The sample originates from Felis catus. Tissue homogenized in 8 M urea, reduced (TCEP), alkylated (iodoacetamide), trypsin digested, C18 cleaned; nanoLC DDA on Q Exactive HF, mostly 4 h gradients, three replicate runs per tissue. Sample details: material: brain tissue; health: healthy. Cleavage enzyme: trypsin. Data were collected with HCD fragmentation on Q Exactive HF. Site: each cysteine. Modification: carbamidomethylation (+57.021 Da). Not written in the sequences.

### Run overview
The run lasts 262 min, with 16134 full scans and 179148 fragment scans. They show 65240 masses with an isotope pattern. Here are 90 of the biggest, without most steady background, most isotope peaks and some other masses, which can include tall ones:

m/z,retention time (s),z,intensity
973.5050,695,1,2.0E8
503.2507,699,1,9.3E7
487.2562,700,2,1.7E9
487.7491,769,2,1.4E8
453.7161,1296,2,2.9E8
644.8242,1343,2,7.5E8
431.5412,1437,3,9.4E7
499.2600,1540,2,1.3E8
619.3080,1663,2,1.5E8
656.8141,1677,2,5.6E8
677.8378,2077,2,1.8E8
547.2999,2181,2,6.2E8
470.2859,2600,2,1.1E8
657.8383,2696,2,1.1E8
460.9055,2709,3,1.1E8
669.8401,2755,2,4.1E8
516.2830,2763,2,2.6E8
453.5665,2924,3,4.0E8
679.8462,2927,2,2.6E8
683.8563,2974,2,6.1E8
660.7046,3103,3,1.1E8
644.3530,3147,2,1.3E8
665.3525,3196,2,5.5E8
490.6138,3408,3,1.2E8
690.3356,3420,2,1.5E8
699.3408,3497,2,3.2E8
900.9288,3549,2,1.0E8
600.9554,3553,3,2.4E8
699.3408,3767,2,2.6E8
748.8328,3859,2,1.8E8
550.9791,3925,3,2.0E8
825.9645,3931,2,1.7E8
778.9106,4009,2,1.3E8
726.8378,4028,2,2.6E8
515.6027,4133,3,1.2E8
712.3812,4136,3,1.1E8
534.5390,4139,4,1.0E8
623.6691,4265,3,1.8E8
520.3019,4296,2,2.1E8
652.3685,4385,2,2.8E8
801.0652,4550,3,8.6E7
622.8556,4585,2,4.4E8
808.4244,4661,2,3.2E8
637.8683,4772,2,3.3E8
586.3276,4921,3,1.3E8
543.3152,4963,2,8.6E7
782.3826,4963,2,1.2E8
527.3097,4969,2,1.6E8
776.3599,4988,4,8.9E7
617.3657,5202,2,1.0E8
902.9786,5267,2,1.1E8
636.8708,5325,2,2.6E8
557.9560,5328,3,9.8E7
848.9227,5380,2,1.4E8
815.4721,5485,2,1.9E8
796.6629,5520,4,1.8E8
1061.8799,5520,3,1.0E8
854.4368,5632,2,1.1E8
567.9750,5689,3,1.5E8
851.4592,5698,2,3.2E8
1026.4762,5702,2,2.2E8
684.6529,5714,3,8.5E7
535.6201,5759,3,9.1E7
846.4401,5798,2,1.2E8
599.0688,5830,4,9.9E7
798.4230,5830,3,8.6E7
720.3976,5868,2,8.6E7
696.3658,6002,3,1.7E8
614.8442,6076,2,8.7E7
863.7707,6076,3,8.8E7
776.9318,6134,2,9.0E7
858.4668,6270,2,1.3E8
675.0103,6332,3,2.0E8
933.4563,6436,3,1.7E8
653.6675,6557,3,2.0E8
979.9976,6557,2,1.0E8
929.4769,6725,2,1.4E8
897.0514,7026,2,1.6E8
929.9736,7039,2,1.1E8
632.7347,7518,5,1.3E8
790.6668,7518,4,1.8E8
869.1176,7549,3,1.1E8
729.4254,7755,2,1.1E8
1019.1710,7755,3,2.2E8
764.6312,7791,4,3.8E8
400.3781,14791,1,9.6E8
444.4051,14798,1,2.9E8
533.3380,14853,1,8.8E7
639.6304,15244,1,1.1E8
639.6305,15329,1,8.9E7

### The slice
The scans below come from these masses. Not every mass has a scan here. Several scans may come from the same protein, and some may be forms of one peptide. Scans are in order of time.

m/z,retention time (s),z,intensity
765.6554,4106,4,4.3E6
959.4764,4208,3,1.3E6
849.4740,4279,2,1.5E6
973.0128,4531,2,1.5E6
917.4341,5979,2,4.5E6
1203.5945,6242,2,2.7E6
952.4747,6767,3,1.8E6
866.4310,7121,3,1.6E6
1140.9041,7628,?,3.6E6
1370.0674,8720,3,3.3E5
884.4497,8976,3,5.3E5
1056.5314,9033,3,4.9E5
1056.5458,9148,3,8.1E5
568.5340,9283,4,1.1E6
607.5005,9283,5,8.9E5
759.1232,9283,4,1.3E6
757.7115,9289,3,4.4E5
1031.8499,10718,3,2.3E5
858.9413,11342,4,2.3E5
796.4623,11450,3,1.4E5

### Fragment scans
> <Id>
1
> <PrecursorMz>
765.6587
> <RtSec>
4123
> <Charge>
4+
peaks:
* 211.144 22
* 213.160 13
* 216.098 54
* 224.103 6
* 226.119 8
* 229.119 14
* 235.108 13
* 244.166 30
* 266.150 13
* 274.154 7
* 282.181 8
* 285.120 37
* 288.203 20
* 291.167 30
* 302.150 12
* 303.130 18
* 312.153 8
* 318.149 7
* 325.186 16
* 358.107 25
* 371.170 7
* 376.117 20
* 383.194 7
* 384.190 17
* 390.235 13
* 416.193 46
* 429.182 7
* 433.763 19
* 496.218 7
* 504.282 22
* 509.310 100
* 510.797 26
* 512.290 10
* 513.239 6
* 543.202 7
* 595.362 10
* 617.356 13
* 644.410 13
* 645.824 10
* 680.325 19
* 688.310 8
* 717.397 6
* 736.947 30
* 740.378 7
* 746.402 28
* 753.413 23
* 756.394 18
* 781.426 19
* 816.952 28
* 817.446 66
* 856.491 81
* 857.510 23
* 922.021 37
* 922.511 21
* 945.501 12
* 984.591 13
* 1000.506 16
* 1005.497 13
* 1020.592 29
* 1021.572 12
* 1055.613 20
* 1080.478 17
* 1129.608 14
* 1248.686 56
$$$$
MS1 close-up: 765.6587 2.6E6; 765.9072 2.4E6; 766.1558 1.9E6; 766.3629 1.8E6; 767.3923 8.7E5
Matched peaks: y2 +PK at 244.166, y5 +PPA at 509.310, y10 at 1020.592, y10++ at 510.797, y12 +PM at 1248.686, y14++ +GK at 717.397, y16++ +GA at 781.426, y17++ +A at 816.952, y19++ +PL at 922.021, y23++ at 1129.608, y23+++ at 753.413, b2 +SQ at 216.098, b3 +S at 303.130, b3-H2O at 285.120, b4-H2O at 384.190, int APG at 226.119, int PPA at 266.150, int PLA at 282.181, int PGF at 302.150, int NPL at 325.186, int PGFN at 416.193
Rank 1: SQSVDITAPGFNPLAGAGKPMPQASKPPAPK
Certainty: very likely

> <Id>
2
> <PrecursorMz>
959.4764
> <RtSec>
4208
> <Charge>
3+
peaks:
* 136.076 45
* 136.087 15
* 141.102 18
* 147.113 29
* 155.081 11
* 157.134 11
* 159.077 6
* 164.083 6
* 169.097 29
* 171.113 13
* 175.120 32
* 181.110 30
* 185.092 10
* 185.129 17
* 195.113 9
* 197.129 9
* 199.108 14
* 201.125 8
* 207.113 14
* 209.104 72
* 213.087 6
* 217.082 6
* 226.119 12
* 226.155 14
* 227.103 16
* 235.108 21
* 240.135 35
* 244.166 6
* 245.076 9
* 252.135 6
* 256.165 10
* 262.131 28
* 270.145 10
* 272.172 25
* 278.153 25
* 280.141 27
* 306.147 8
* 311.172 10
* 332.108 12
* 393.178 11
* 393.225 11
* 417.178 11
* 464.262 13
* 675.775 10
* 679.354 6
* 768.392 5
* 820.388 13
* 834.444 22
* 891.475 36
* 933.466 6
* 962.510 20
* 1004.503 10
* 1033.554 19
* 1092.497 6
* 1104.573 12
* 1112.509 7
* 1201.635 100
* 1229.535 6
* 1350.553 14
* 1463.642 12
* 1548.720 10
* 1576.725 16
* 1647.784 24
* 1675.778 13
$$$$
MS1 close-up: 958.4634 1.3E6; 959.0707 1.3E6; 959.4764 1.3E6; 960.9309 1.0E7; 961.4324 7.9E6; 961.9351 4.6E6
Matched peaks: y1 +R at 175.120, y7 at 834.444, y8 +G at 891.475, y9 +A at 962.510, y10 +A at 1033.554, y11 +A at 1104.573, y12 +P at 1201.635, b2 +YA at 235.108, b3 +A at 306.147, b4 +S at 393.178, b12 at 1350.553, b12++ at 675.775, b13 +L at 1463.642, b14 +L at 1576.725, b15 +V at 1675.778, a2 at 207.113, a3 at 278.153, a14 at 1548.720, a15 at 1647.784, int AGP at 226.119, int PAA at 240.135, int PAAA at 311.172, int DSE at 332.108, Y immonium at 136.076
Rank 1: YAASDSEPERDELLVPAAAGPYATVQR
Certainty: near certain

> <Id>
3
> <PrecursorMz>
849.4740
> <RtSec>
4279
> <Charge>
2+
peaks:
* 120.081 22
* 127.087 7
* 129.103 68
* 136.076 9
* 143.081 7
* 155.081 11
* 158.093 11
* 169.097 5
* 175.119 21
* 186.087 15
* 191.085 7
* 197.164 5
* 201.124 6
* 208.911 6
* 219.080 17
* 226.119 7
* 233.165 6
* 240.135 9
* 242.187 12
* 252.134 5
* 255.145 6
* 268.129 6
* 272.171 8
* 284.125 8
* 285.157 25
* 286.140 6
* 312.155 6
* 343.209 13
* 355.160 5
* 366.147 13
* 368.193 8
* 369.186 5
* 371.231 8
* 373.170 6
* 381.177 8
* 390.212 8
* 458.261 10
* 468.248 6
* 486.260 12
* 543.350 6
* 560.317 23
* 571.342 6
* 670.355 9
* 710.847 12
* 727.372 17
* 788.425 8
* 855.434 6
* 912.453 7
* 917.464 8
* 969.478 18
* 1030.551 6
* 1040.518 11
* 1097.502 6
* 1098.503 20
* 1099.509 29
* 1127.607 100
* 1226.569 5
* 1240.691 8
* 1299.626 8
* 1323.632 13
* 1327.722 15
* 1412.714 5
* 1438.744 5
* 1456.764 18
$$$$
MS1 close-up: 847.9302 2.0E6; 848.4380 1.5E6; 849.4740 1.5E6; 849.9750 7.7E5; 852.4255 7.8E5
Matched peaks: y1 +R at 175.119, y5 at 560.317, y7 +ID at 788.425, y8 +E at 917.464, y9 +I at 1030.551, y10 +P at 1127.607, y11 +L at 1240.691, y12 +S at 1327.722, y13 +E at 1456.764, b2 +IK at 242.187, b3 +E at 371.231, b4 +S at 458.261, b5 +L at 571.342, y1-NH3 at 158.093, y13-H2O at 1438.744, a5 at 543.350
Rank 1: IKESLPIEIDQLSGR
Certainty: near certain

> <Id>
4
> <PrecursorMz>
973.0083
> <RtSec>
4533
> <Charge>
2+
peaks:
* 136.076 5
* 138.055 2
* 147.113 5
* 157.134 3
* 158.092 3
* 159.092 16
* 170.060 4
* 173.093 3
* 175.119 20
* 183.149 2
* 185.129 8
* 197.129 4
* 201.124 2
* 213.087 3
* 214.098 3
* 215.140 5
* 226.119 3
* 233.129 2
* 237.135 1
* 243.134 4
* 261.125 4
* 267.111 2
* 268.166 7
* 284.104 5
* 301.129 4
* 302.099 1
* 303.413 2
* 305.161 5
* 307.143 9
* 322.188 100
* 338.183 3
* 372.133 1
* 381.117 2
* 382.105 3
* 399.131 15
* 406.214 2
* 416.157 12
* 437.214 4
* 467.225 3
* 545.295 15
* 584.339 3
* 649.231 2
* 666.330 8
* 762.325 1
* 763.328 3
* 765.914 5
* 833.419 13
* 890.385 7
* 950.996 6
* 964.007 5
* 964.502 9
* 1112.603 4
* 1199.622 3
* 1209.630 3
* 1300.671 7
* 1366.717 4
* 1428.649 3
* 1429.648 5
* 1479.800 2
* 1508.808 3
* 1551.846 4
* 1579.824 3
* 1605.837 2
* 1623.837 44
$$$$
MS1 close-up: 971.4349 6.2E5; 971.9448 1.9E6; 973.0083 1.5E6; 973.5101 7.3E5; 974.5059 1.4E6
Matched peaks: y1 +R at 175.119, y2 +F at 322.188, y3 +D at 437.214, y7 at 833.419, y13++ at 765.914, b2 +AT at 173.093, b10 at 1112.603, b14 at 1508.808, b15 +D at 1623.837, y1-NH3 at 158.092, y2-NH3 at 305.161, y10-NH3 at 1199.622, y11-NH3 at 1300.671, b3-H2O at 268.166, b15-H2O at 1605.837, parent-H2O++ at 964.007, parent-NH3++ at 964.502, int TL-H2O at 197.129, int TL at 215.140, int LE at 243.134, int GED at 302.099
Rank 1: ATLENVTNLRPLGEDFR
Certainty: very likely
Probable second peptide in the scan: SLHELFGDKLCTVASLR/2 at m/z 973.51, with b2 at 201.124, b3 at 338.183, b4 at 467.225, y12 at 1366.717, y13 at 1479.800

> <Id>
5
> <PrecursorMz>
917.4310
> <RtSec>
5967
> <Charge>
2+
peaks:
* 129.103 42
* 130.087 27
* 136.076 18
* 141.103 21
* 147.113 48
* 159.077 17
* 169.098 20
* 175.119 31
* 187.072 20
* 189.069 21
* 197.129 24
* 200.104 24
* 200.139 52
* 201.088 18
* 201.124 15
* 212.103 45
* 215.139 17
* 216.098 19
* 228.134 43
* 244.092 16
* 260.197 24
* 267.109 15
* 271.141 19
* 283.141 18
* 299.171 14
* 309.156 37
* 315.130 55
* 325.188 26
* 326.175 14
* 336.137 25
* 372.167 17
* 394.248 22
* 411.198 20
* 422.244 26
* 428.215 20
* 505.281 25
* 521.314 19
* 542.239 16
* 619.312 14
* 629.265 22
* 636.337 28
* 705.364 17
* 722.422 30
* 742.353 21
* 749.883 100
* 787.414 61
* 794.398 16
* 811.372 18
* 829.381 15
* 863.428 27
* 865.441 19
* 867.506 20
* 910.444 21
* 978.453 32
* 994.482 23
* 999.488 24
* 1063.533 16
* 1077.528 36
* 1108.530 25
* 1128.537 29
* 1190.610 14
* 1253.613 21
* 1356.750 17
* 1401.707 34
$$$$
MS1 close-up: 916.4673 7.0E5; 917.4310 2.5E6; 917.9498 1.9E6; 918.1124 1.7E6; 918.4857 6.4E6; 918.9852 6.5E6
Matched peaks: y1 +K at 147.113, y2 +I at 260.197, y4 +NM at 505.281, y6 +AE at 705.364, y8 +SA at 863.428, y9 +D at 978.453, y10 +V at 1077.528, y11 +I at 1190.610, y13 +PN at 1401.707, y14++ +P at 749.883, b2 +MG at 189.069, b3 +F at 336.137, y1-H2O at 129.103, y1-NH3 at 130.087, int PPN at 309.156, int AEN at 315.130, int PNI at 325.188, int PPNI at 422.244, int PPNIVD at 636.337
Rank 1: MGFPPNIVDSAAENMIK
Certainty: very likely

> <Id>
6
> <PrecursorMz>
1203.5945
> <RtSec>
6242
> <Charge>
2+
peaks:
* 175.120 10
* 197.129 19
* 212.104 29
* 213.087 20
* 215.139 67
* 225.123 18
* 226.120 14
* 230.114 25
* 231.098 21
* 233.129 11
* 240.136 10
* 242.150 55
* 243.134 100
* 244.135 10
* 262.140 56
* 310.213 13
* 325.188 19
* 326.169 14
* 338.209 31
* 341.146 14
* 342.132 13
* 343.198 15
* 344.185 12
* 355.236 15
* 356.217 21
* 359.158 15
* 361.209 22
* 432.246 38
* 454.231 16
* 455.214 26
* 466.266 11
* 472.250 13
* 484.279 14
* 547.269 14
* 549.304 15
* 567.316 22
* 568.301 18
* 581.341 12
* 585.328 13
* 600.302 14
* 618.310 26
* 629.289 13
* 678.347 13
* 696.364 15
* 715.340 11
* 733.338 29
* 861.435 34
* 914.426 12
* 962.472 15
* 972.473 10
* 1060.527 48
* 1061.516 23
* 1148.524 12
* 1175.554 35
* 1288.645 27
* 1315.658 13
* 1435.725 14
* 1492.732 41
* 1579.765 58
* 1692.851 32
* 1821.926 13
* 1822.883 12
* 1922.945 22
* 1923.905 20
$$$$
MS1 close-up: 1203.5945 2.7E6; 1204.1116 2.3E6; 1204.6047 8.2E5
Matched peaks: y2 +DK at 262.140, y3 +V at 361.209, y4 +A at 432.246, y5 +D at 547.269, y6 +A at 618.310, y7 +D at 733.338, y8 +K at 861.435, y10 +AQ at 1060.527, y11 +D at 1175.554, y12 +L at 1288.645, y13 +F at 1435.725, y14 +G at 1492.732, y15 +S at 1579.765, y16 +L at 1692.851, y18 +TE at 1922.945, b2 +EL at 243.134, b3 +L at 356.217, b4 +Q at 484.279, b5 +T at 585.328, y3-H2O at 343.198, y3-NH3 at 344.185, y6-H2O at 600.302, y9-NH3 at 972.473, b2-H2O at 225.123, b3-H2O at 338.209, b4-H2O at 466.266, b5-H2O at 567.316, b5-NH3 at 568.301, b6-H2O at 696.364, a2 at 215.139, int QT-H2O at 212.104, int TE-H2O at 213.087, int QT at 230.114, int TE at 231.098, int LQ at 242.150, int QTE-H2O at 341.146, int LLQ at 355.236, int QTE at 359.158
Rank 1: ELLQTELSGFLDAQKDADAVDK
Certainty: near certain

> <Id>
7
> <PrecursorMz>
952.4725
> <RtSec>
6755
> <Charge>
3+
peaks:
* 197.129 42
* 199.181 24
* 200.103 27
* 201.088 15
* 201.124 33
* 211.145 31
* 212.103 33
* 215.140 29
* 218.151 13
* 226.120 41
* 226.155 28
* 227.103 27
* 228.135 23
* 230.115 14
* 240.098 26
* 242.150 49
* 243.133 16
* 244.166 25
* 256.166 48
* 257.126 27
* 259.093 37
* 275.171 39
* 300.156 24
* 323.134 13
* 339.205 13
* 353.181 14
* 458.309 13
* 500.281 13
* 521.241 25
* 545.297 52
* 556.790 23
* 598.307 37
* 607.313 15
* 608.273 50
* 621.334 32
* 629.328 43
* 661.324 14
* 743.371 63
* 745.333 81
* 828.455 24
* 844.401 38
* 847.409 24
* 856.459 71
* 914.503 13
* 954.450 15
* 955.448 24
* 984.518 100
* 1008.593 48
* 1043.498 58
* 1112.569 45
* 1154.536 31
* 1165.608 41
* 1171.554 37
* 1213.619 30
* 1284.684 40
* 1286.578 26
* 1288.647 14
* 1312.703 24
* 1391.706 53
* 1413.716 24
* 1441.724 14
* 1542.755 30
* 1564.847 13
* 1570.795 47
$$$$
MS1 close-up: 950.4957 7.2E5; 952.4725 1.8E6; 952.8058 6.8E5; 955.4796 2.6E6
Matched peaks: y2 +AK at 218.151, y3 +G at 275.171, y5 +MD at 521.241, y6 +S at 608.273, y7 +H at 745.333, y8 +V at 844.401, y10 +AQ at 1043.498, y11 +Q at 1171.554, b4 at 500.281, b5 +E at 629.328, b6 +N at 743.371, b7 +L at 856.459, b8 +Q at 984.518, b9 +Q at 1112.569, b9++ at 556.790, b10 +T at 1213.619, b10++ at 607.313, b11 +V at 1312.703, b12 +E at 1441.724, b13 +E at 1570.795, y2-NH3 at 201.124, y9-H2O at 954.450, y11-NH3 at 1154.536, b10-H2O++ at 598.307, a7 at 828.455, int QA at 200.103, int QT-H2O at 212.103, int EL-CO at 215.140, int NL at 228.135, int QT at 230.115, int LQ at 242.150, int EL at 243.133, int QQ at 257.126, int EE at 259.093, y9-H2O isotope at 955.448
Rank 1: TRELENLQQTVEELQAQVHSMDGAK at M+1
Certainty: near certain

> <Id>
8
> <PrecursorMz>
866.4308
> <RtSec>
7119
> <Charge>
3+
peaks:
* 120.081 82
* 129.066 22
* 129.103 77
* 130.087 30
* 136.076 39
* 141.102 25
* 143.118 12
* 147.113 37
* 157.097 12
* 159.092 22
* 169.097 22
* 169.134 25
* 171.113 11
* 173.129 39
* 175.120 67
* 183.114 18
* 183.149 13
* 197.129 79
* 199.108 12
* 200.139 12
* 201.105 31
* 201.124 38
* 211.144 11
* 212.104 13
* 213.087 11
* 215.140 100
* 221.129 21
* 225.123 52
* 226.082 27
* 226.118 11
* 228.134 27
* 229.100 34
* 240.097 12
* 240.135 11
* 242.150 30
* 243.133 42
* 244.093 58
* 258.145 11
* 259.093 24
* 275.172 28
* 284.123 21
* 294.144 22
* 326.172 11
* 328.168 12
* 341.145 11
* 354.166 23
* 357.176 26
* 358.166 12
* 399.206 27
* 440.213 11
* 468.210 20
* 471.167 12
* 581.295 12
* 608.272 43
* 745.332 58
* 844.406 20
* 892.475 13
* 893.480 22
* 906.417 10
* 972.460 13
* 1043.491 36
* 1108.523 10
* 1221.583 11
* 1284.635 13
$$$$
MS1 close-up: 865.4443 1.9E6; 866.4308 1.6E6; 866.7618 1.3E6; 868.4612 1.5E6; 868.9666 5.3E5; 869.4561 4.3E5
Matched peaks: y1 +K at 147.113, y3 +GA at 275.172, y6 +SMD at 608.272, y7 +H at 745.332, y8 +V at 844.406, y9 +Q at 972.460, y10 +A at 1043.491, y12 +LQ at 1284.635, b2 +EL at 243.133, y1-H2O at 129.103, y1-NH3 at 130.087, y2-H2O at 200.139, y2-NH3 at 201.124, y3-NH3 at 258.145, b2-H2O at 225.123, b3-H2O at 354.166, b4-H2O at 468.210, b5-H2O at 581.295, a2 at 215.140, int DGA at 244.093, int LEN at 357.176, int HSMD at 471.167
Rank 1: ELENLQQTVEELQAQVHSMDGAK
Certainty: very likely

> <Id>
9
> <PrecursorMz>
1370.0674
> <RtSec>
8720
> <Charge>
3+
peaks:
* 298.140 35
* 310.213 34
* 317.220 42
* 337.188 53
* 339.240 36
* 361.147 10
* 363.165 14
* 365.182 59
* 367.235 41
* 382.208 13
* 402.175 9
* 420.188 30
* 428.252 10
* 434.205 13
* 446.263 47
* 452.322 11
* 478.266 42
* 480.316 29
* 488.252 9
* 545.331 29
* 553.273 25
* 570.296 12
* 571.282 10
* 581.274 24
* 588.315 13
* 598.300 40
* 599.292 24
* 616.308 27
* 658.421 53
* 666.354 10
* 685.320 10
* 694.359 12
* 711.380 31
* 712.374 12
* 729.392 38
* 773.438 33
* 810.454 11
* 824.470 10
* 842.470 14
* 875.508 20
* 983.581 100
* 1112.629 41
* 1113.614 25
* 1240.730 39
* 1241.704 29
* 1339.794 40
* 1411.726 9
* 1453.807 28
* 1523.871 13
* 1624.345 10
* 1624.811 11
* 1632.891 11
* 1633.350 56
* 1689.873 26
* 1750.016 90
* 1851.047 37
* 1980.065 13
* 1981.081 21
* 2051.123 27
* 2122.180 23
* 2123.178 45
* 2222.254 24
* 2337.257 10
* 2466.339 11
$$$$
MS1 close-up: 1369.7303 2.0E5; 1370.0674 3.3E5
Matched peaks: y3 +GIK at 317.220, y4 +E at 446.263, y5 +V at 545.331, y6 +I at 658.421, y7 +D at 773.438, y9 +PI at 983.581, y10 +E at 1112.629, y11 +K at 1240.730, y12 +V at 1339.794, y16 at 1750.016, y16++ at 875.508, y17 +T at 1851.047, y18 +E at 1980.065, y19 +A at 2051.123, y20 +A at 2122.180, y32++ at 1633.350, y33++ +I at 1689.873, b3 +SFQ at 363.165, b4 +G at 420.188, b6 +PV at 616.308, b7 +L at 729.392, b8 +I at 842.470, y4-H2O at 428.252, y32-H2O++ at 1624.345, b4-H2O at 402.175, b6-H2O at 598.300, b6-NH3 at 599.292, b7-H2O at 711.380, b7-NH3 at 712.374, b8-H2O at 824.470, b17-H2O at 1624.811, a6 at 588.315, int PEA at 298.140, int PVL at 310.213, int GPVL at 367.235, int QGPV at 382.208, int PVLIG at 480.316, y18 isotope at 1981.081, y20 isotope at 2123.178
Rank 1: SFQGPVLIGSSQGGVN(+0.98)IEDVAAETPEAIVKEPIDIVEGIK at M+1
Certainty: likely
Close rivals: SFQGPVLIGSSQ(+0.98)GGVNIEDVAAETPEAIVKEPIDIVEGIK at M+1 (long shot)

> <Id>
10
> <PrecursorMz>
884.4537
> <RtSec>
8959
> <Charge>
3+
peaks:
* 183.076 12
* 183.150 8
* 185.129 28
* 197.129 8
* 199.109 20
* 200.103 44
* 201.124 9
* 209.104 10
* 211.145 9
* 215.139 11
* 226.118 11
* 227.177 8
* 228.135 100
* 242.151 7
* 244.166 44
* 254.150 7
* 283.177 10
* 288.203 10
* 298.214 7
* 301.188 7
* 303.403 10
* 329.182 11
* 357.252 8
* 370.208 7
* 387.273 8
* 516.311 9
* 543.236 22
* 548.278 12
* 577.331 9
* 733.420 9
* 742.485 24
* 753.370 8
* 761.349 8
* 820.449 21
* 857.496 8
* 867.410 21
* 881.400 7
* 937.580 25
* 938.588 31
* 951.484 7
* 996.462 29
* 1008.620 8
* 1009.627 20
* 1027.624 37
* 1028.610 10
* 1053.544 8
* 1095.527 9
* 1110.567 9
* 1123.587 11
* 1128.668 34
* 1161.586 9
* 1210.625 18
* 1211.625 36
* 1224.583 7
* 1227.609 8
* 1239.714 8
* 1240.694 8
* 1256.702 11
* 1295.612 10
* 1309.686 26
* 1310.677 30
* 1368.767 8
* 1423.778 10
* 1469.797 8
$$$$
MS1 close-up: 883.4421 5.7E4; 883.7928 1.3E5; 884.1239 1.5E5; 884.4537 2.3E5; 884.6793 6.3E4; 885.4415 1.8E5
Matched peaks: y9 at 996.462, y10 +V at 1095.527, y10++ at 548.278, b3 +AKE at 329.182, b14 at 1469.797, b21++ at 1110.567, a3 at 301.188
Rank 1: AKEREAGPEPPPPLSVYQN(+0.98)GTGTVR
Certainty: long shot
Close rivals: GLRWAAYAAAEM(+15.99)LQMYRHLDIR (long shot); AKEREAGPEPPPPLSVYQ(+0.98)NGTGTVR (long shot)

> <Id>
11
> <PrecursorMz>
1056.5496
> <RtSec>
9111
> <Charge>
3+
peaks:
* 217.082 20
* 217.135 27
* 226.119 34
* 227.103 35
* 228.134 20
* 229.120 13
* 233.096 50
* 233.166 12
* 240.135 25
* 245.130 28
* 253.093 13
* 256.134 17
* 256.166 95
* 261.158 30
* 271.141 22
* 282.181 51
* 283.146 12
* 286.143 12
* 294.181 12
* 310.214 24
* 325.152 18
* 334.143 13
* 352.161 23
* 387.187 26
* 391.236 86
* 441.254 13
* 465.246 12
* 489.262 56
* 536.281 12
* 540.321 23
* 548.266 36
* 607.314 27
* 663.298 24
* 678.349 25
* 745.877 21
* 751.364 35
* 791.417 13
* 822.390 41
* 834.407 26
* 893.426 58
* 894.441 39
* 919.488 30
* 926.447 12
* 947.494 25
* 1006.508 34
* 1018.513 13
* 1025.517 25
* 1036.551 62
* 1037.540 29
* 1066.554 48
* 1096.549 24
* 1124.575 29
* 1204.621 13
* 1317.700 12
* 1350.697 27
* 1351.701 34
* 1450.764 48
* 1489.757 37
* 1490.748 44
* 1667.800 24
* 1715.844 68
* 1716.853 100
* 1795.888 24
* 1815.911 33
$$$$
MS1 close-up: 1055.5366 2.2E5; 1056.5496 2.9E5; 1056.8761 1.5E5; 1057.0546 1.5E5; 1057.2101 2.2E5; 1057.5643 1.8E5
Matched peaks: y2 +FK at 294.181, y3 +P at 391.236, y5 +SE at 607.314, y6 +A at 678.349, y7 +L at 791.417, y9 +GA at 919.488, y10 +F at 1066.554, y13 +GQV at 1350.697, y16 +DSD at 1667.800, y16++ at 834.407, y17 +K at 1795.888, b2 +TM at 233.096, b3 +T at 334.143, int ALA at 256.166, int GLD at 286.143, int PVL at 310.214, int TGLD at 387.187, int PVLM at 441.254, int PVLMV at 540.321, y13 isotope at 1351.701
Rank 1: TMTGLDTPVLMVIKDSDGQVFGALASEPFK
Certainty: very likely

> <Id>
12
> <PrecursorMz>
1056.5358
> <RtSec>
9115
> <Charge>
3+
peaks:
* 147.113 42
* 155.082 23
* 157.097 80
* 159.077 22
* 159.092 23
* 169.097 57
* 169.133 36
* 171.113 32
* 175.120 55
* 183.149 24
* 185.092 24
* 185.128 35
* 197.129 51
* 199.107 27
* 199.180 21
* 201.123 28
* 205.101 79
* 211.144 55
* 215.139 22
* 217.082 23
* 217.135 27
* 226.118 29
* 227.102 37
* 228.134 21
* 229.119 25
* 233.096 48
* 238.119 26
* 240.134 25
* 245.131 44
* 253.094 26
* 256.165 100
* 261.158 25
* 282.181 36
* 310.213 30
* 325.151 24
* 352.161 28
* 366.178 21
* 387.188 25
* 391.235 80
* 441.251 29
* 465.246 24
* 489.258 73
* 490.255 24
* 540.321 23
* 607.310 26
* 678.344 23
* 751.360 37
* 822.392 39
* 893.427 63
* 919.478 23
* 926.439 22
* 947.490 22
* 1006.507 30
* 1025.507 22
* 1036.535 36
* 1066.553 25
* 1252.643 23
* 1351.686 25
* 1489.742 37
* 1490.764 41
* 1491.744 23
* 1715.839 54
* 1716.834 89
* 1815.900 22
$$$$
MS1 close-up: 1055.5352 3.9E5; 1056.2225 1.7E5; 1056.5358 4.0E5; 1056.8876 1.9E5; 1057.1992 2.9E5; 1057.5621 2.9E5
The same precursor as scan 11 and at about the same time. Shared peaks include that scan's b2, y3, y5, y6, y9 and y10.
Matched peaks: y1 +K at 147.113, y3 +PF at 391.235, y5 +SE at 607.310, y6 +A at 678.344, y9 +GAL at 919.478, y10 +F at 1066.553, b2 +TM at 233.096, a2 at 205.101
Rank 1: TMTGLDTPVLMVIKDSDGQVFGALASEPFK
Certainty: toss-up

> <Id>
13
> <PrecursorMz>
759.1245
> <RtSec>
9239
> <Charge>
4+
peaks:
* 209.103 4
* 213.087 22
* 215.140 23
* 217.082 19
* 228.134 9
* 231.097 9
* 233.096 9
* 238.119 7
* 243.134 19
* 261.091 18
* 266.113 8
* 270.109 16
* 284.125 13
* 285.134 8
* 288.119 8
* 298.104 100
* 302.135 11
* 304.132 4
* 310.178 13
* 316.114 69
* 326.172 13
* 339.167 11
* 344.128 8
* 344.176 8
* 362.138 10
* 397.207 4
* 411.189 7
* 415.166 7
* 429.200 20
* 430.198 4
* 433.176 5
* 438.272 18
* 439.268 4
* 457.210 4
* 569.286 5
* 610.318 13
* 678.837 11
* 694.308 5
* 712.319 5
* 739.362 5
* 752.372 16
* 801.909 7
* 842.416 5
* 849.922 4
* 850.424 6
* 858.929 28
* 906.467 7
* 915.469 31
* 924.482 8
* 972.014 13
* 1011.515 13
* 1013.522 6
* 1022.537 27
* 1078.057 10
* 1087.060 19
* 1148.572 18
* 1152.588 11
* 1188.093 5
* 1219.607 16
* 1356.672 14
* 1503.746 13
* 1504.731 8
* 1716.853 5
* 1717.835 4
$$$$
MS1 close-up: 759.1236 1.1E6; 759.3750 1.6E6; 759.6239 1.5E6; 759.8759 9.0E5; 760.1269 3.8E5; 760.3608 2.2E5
Matched peaks: y2 +YK at 310.178, y3 +K at 438.272, y5 +GD at 610.318, y6 +E at 739.362, y8 +GK at 924.482, y9 +S at 1011.515, y10 +H at 1148.572, y11 +A at 1219.607, y12 +H at 1356.672, y12++ at 678.837, y13 +F at 1503.746, y13++ at 752.372, y14++ +V at 801.909, y15 +N at 1716.853, y15++ at 858.929, y16++ +I at 915.469, y17++ +L at 972.014, y18++ +T at 1022.537, y19++ +E at 1087.060, y20++ +M at 1152.588, y21++ +A at 1188.093, b3 +(+42.01)-GSE at 316.114, b4 +L at 429.200, y7-NH3 at 850.424, y8-H2O at 906.467, y15-H2O++ at 849.922, y18-H2O++ at 1013.522, y19-H2O++ at 1078.057, b3-H2O at 298.104, b4-H2O at 411.189, b7-H2O at 712.319, a3 at 288.119, int HA at 209.103, int ET-H2O at 213.087, int TL at 215.140, int SE at 217.082, int IN at 228.134, int ET at 231.097, int ME-CO at 233.096, int EL at 243.134, int ME at 261.091, int ETA-H2O at 284.125, int FH at 285.134, int ETA at 302.135, int TAM at 304.132, int MET-H2O at 344.128, int MET at 362.138, int KEGD at 430.198, int ETAM at 433.176
Rank 1: (+42.01)-GSELETAMETLINVFHAHSGKEGDKYK
Certainty: near certain

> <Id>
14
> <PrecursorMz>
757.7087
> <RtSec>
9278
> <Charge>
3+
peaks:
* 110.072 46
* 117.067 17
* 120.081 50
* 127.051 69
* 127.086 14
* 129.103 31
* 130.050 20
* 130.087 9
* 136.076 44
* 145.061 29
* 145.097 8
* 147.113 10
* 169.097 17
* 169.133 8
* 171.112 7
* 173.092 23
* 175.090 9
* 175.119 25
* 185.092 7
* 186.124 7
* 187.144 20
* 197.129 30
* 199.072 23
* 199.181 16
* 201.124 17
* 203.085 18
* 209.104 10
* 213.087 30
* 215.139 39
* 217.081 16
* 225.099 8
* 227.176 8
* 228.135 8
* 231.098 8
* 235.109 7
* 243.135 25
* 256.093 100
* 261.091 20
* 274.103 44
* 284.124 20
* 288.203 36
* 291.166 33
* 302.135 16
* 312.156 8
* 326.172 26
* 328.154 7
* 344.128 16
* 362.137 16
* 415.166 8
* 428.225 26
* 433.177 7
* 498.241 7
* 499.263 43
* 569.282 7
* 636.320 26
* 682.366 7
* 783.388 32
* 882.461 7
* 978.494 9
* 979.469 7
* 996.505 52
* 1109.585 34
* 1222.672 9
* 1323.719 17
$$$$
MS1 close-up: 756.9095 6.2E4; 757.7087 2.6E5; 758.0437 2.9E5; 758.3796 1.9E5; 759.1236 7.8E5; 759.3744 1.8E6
Matched peaks: y1 +K at 147.113, y3 +SG at 291.166, y4 +H at 428.225, y5 +A at 499.263, y6 +H at 636.320, y7 +F at 783.388, y8 +V at 882.461, y9 +N at 996.505, y10 +I at 1109.585, y11 +L at 1222.672, y12 +T at 1323.719, b2 +GS at 145.061, b3 +E at 274.103, y1-H2O at 129.103, y1-NH3 at 130.087, y2-H2O at 186.124, y9-H2O at 978.494, y9-NH3 at 979.469, b2-H2O at 127.051, b3-H2O at 256.093, a2 at 117.067, int TA-CO at 145.097, int TA at 173.092, int AM-CO at 175.090, int TL-CO at 187.144, int TL-H2O at 197.129, int SE-H2O at 199.072, int LI-CO at 199.181, int AM at 203.085, int HA at 209.104, int ET-H2O at 213.087, int TL at 215.139, int SE at 217.081, int HS at 225.099, int LI at 227.176, int IN at 228.135, int ET at 231.098, int EL at 243.135, int ME at 261.091, int ETA-H2O at 284.124, int ETA at 302.135, int MET-H2O at 344.128, int MET at 362.137, int ETAM at 433.177, H immonium at 110.072, F immonium at 120.081
Rank 1: GSELETAMETLINVFHAHSGK
Certainty: near certain

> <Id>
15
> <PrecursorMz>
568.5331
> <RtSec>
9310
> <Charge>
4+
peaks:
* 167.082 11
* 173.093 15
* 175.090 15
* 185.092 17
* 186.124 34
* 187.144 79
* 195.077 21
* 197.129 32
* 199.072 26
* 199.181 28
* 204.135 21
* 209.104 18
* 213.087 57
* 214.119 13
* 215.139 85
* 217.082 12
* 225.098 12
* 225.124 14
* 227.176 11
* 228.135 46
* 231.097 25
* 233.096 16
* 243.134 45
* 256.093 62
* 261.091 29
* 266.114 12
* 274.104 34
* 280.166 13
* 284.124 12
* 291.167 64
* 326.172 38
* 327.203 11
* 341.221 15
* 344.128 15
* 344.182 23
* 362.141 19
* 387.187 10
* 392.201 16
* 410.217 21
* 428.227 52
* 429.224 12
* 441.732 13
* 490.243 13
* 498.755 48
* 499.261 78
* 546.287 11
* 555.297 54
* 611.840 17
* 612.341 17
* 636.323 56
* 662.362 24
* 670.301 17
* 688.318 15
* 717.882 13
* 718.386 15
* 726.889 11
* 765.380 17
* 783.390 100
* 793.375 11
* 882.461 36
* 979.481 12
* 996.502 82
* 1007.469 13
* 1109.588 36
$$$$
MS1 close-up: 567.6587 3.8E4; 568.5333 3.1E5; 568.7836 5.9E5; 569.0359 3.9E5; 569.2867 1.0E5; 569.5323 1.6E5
Same neutral mass as scan 14, in a different charge state. Shared peaks include scan 14's y3, y4, y5, y6, y7, y8, y9 and y10.
Matched peaks: y2 +GK at 204.135, y3 +S at 291.167, y4 +H at 428.227, y5 +A at 499.261, y6 +H at 636.323, y7 +F at 783.390, y7++ at 392.201, y8 +V at 882.461, y8++ at 441.732, y9 +N at 996.502, y9++ at 498.755, y10 +I at 1109.588, y10++ at 555.297, y11++ +L at 611.840, y12++ +T at 662.362, y13++ +E at 726.889, b3 +GSE at 274.104, b4 +L at 387.187, b7 +ETA at 688.318, y2-H2O at 186.124, y4-H2O at 410.217, y7-H2O at 765.380, y9-NH3 at 979.481, y9-NH3++ at 490.243, y10-H2O++ at 546.287, y13-H2O++ at 717.882, b3-H2O at 256.093, b7-H2O at 670.301, int TA at 173.093, int TL-CO at 187.144, int TL-H2O at 197.129, int SE-H2O at 199.072, int LI-CO at 199.181, int HA at 209.104, int ET-H2O at 213.087, int NV at 214.119, int TL at 215.139, int SE at 217.082, int HS at 225.098, int EL-H2O at 225.124, int LI at 227.176, int IN at 228.135, int ET at 231.097, int ME-CO at 233.096, int EL at 243.134, int ME at 261.091, int LET-H2O at 326.172, int INV at 327.203, int LIN at 341.221, int MET-H2O at 344.128, int LET at 344.182, int MET at 362.141, y11++ isotope at 612.341, y13-H2O++ isotope at 718.386
Rank 1: GSELETAMETLINVFHAHSGK
Certainty: near certain

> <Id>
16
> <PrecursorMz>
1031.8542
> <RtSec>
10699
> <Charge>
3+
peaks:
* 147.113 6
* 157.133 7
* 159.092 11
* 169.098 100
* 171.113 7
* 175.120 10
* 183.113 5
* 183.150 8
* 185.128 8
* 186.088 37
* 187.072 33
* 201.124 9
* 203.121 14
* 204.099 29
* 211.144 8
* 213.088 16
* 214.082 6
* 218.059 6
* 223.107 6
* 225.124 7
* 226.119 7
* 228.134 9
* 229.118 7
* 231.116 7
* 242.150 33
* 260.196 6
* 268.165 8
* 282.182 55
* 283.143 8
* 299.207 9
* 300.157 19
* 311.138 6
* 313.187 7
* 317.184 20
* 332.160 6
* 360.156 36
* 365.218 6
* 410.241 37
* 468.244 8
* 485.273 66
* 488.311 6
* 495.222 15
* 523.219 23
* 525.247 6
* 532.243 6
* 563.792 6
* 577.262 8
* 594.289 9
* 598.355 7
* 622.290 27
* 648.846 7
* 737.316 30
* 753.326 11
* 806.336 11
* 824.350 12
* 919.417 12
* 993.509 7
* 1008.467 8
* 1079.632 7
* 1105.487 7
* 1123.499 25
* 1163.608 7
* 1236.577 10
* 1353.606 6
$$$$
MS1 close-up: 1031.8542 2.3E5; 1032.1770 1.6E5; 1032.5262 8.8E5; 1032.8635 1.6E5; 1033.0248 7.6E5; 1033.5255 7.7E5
Matched peaks: y1 +K at 147.113, y2 +I at 260.196, y4 +DI at 488.311, y9 at 993.509, y11 +GL at 1163.608, b2 +AD at 187.072, b3 +L at 300.157, b5 +NY at 577.262
Rank 1: ADLNYIGLDGNIGCLVNGAGLAMATMDIIK
Certainty: very likely

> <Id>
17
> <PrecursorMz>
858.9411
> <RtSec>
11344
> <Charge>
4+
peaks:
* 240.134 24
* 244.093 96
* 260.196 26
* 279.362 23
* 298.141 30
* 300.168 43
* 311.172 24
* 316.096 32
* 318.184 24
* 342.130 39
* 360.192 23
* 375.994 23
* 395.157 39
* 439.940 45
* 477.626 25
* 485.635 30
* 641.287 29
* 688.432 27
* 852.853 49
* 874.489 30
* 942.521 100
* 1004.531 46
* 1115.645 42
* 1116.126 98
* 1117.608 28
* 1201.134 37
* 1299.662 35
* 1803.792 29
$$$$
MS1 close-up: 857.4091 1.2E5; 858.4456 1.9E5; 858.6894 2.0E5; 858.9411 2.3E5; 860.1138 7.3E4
Matched peaks: none
Rank 1: none found

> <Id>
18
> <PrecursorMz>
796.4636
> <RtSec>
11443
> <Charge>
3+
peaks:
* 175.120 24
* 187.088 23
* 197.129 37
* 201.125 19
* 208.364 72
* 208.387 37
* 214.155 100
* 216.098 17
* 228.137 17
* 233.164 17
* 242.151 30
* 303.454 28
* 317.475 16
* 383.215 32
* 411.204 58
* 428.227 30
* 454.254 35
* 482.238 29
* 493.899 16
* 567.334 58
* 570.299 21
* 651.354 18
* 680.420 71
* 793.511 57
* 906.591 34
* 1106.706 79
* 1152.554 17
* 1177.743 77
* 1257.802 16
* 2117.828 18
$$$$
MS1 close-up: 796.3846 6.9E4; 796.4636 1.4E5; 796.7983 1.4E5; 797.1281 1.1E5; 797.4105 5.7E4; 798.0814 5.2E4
Matched peaks: y1 +R at 175.120, y3 +HA at 383.215, y4 +A at 454.254, y5 +L at 567.334, y6 +L at 680.420, y7 +L at 793.511, y8 +L at 906.591, y10 +TV at 1106.706, y11 +A at 1177.743, b2 +QL at 242.151, b3 +W at 428.227, b5 +AA at 570.299, b3-NH3 at 411.204, b4-NH3 at 482.238, b6-H2O at 651.354, a2 at 214.155, int TV at 201.125
Rank 1: QLWAAVQAQDVATVLLLLAHAR
Certainty: near certain

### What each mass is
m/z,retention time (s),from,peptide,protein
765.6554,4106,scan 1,SQSVDITAPGFNPLAGAGKPMPQASKPPAPK,OXR1
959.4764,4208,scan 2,YAASDSEPERDELLVPAAAGPYATVQR,CASKIN1
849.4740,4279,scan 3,IKESLPIEIDQLSGR,OXR1
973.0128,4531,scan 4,ATLENVTNLRPLGEDFR,CZIB
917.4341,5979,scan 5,MGFPPNIVDSAAENMIK,SUCLA2
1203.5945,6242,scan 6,ELLQTELSGFLDAQKDADAVDK,S100A1
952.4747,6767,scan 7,TRELENLQQTVEELQAQVHSMDGAK at M+1,GRIPAP1
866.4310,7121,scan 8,ELENLQQTVEELQAQVHSMDGAK,GRIPAP1
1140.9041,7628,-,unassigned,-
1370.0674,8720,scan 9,SFQGPVLIGSSQGGVN(+0.98)IEDVAAETPEAIVKEPIDIVEGIK at M+1 (uncertain),SUCLA2
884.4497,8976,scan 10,AKEREAGPEPPPPLSVYQN(+0.98)GTGTVR (only a guess),"CASKIN1, if the peptide is right"
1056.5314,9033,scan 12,TMTGLDTPVLMVIKDSDGQVFGALASEPFK (uncertain),"OXR1, if the peptide is right"
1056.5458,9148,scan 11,TMTGLDTPVLMVIKDSDGQVFGALASEPFK,OXR1
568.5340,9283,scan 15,GSELETAMETLINVFHAHSGK,S100A1
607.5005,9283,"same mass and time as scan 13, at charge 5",(+42.01)-GSELETAMETLINVFHAHSGKEGDKYK,S100A1
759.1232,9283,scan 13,(+42.01)-GSELETAMETLINVFHAHSGKEGDKYK,S100A1
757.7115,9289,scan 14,GSELETAMETLINVFHAHSGK,S100A1
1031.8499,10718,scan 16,ADLNYIGLDGNIGCLVNGAGLAMATMDIIK,SUCLA2
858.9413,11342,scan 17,unassigned,-
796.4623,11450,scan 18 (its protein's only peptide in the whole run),QLWAAVQAQDVATVLLLLAHAR,AGAP2 (rests on one peptide)

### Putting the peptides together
- Scans 1, 3 and 11: 3 peptides of Oxidation resistance protein 1 (OXR1, A0ABI7WIA0). These scans cover residues 14-44, 283-297 and 753-782 of its 872 residues. Scan 12 may belong here too.
- Scans 5, 9 and 16: 3 peptides of Succinate--CoA ligase [ADP-forming] subunit beta, mitochondrial (SUCLA2, A0ABI7ZC75). These scans cover residues 180-219, 230-246 and 311-340 of its 467 residues.
- Scans 6, 13, 14 and 15: 3 peptides of Protein S100-A1 (S100A1, A0ABI7WT76). These scans cover residues 162-188 and 196-217 of its 254 residues.
- Scans 7 and 8: 2 peptides of GRIP1 associated protein 1 (GRIPAP1, A0ABI7W379). These scans cover residues 498-522 of its 841 residues.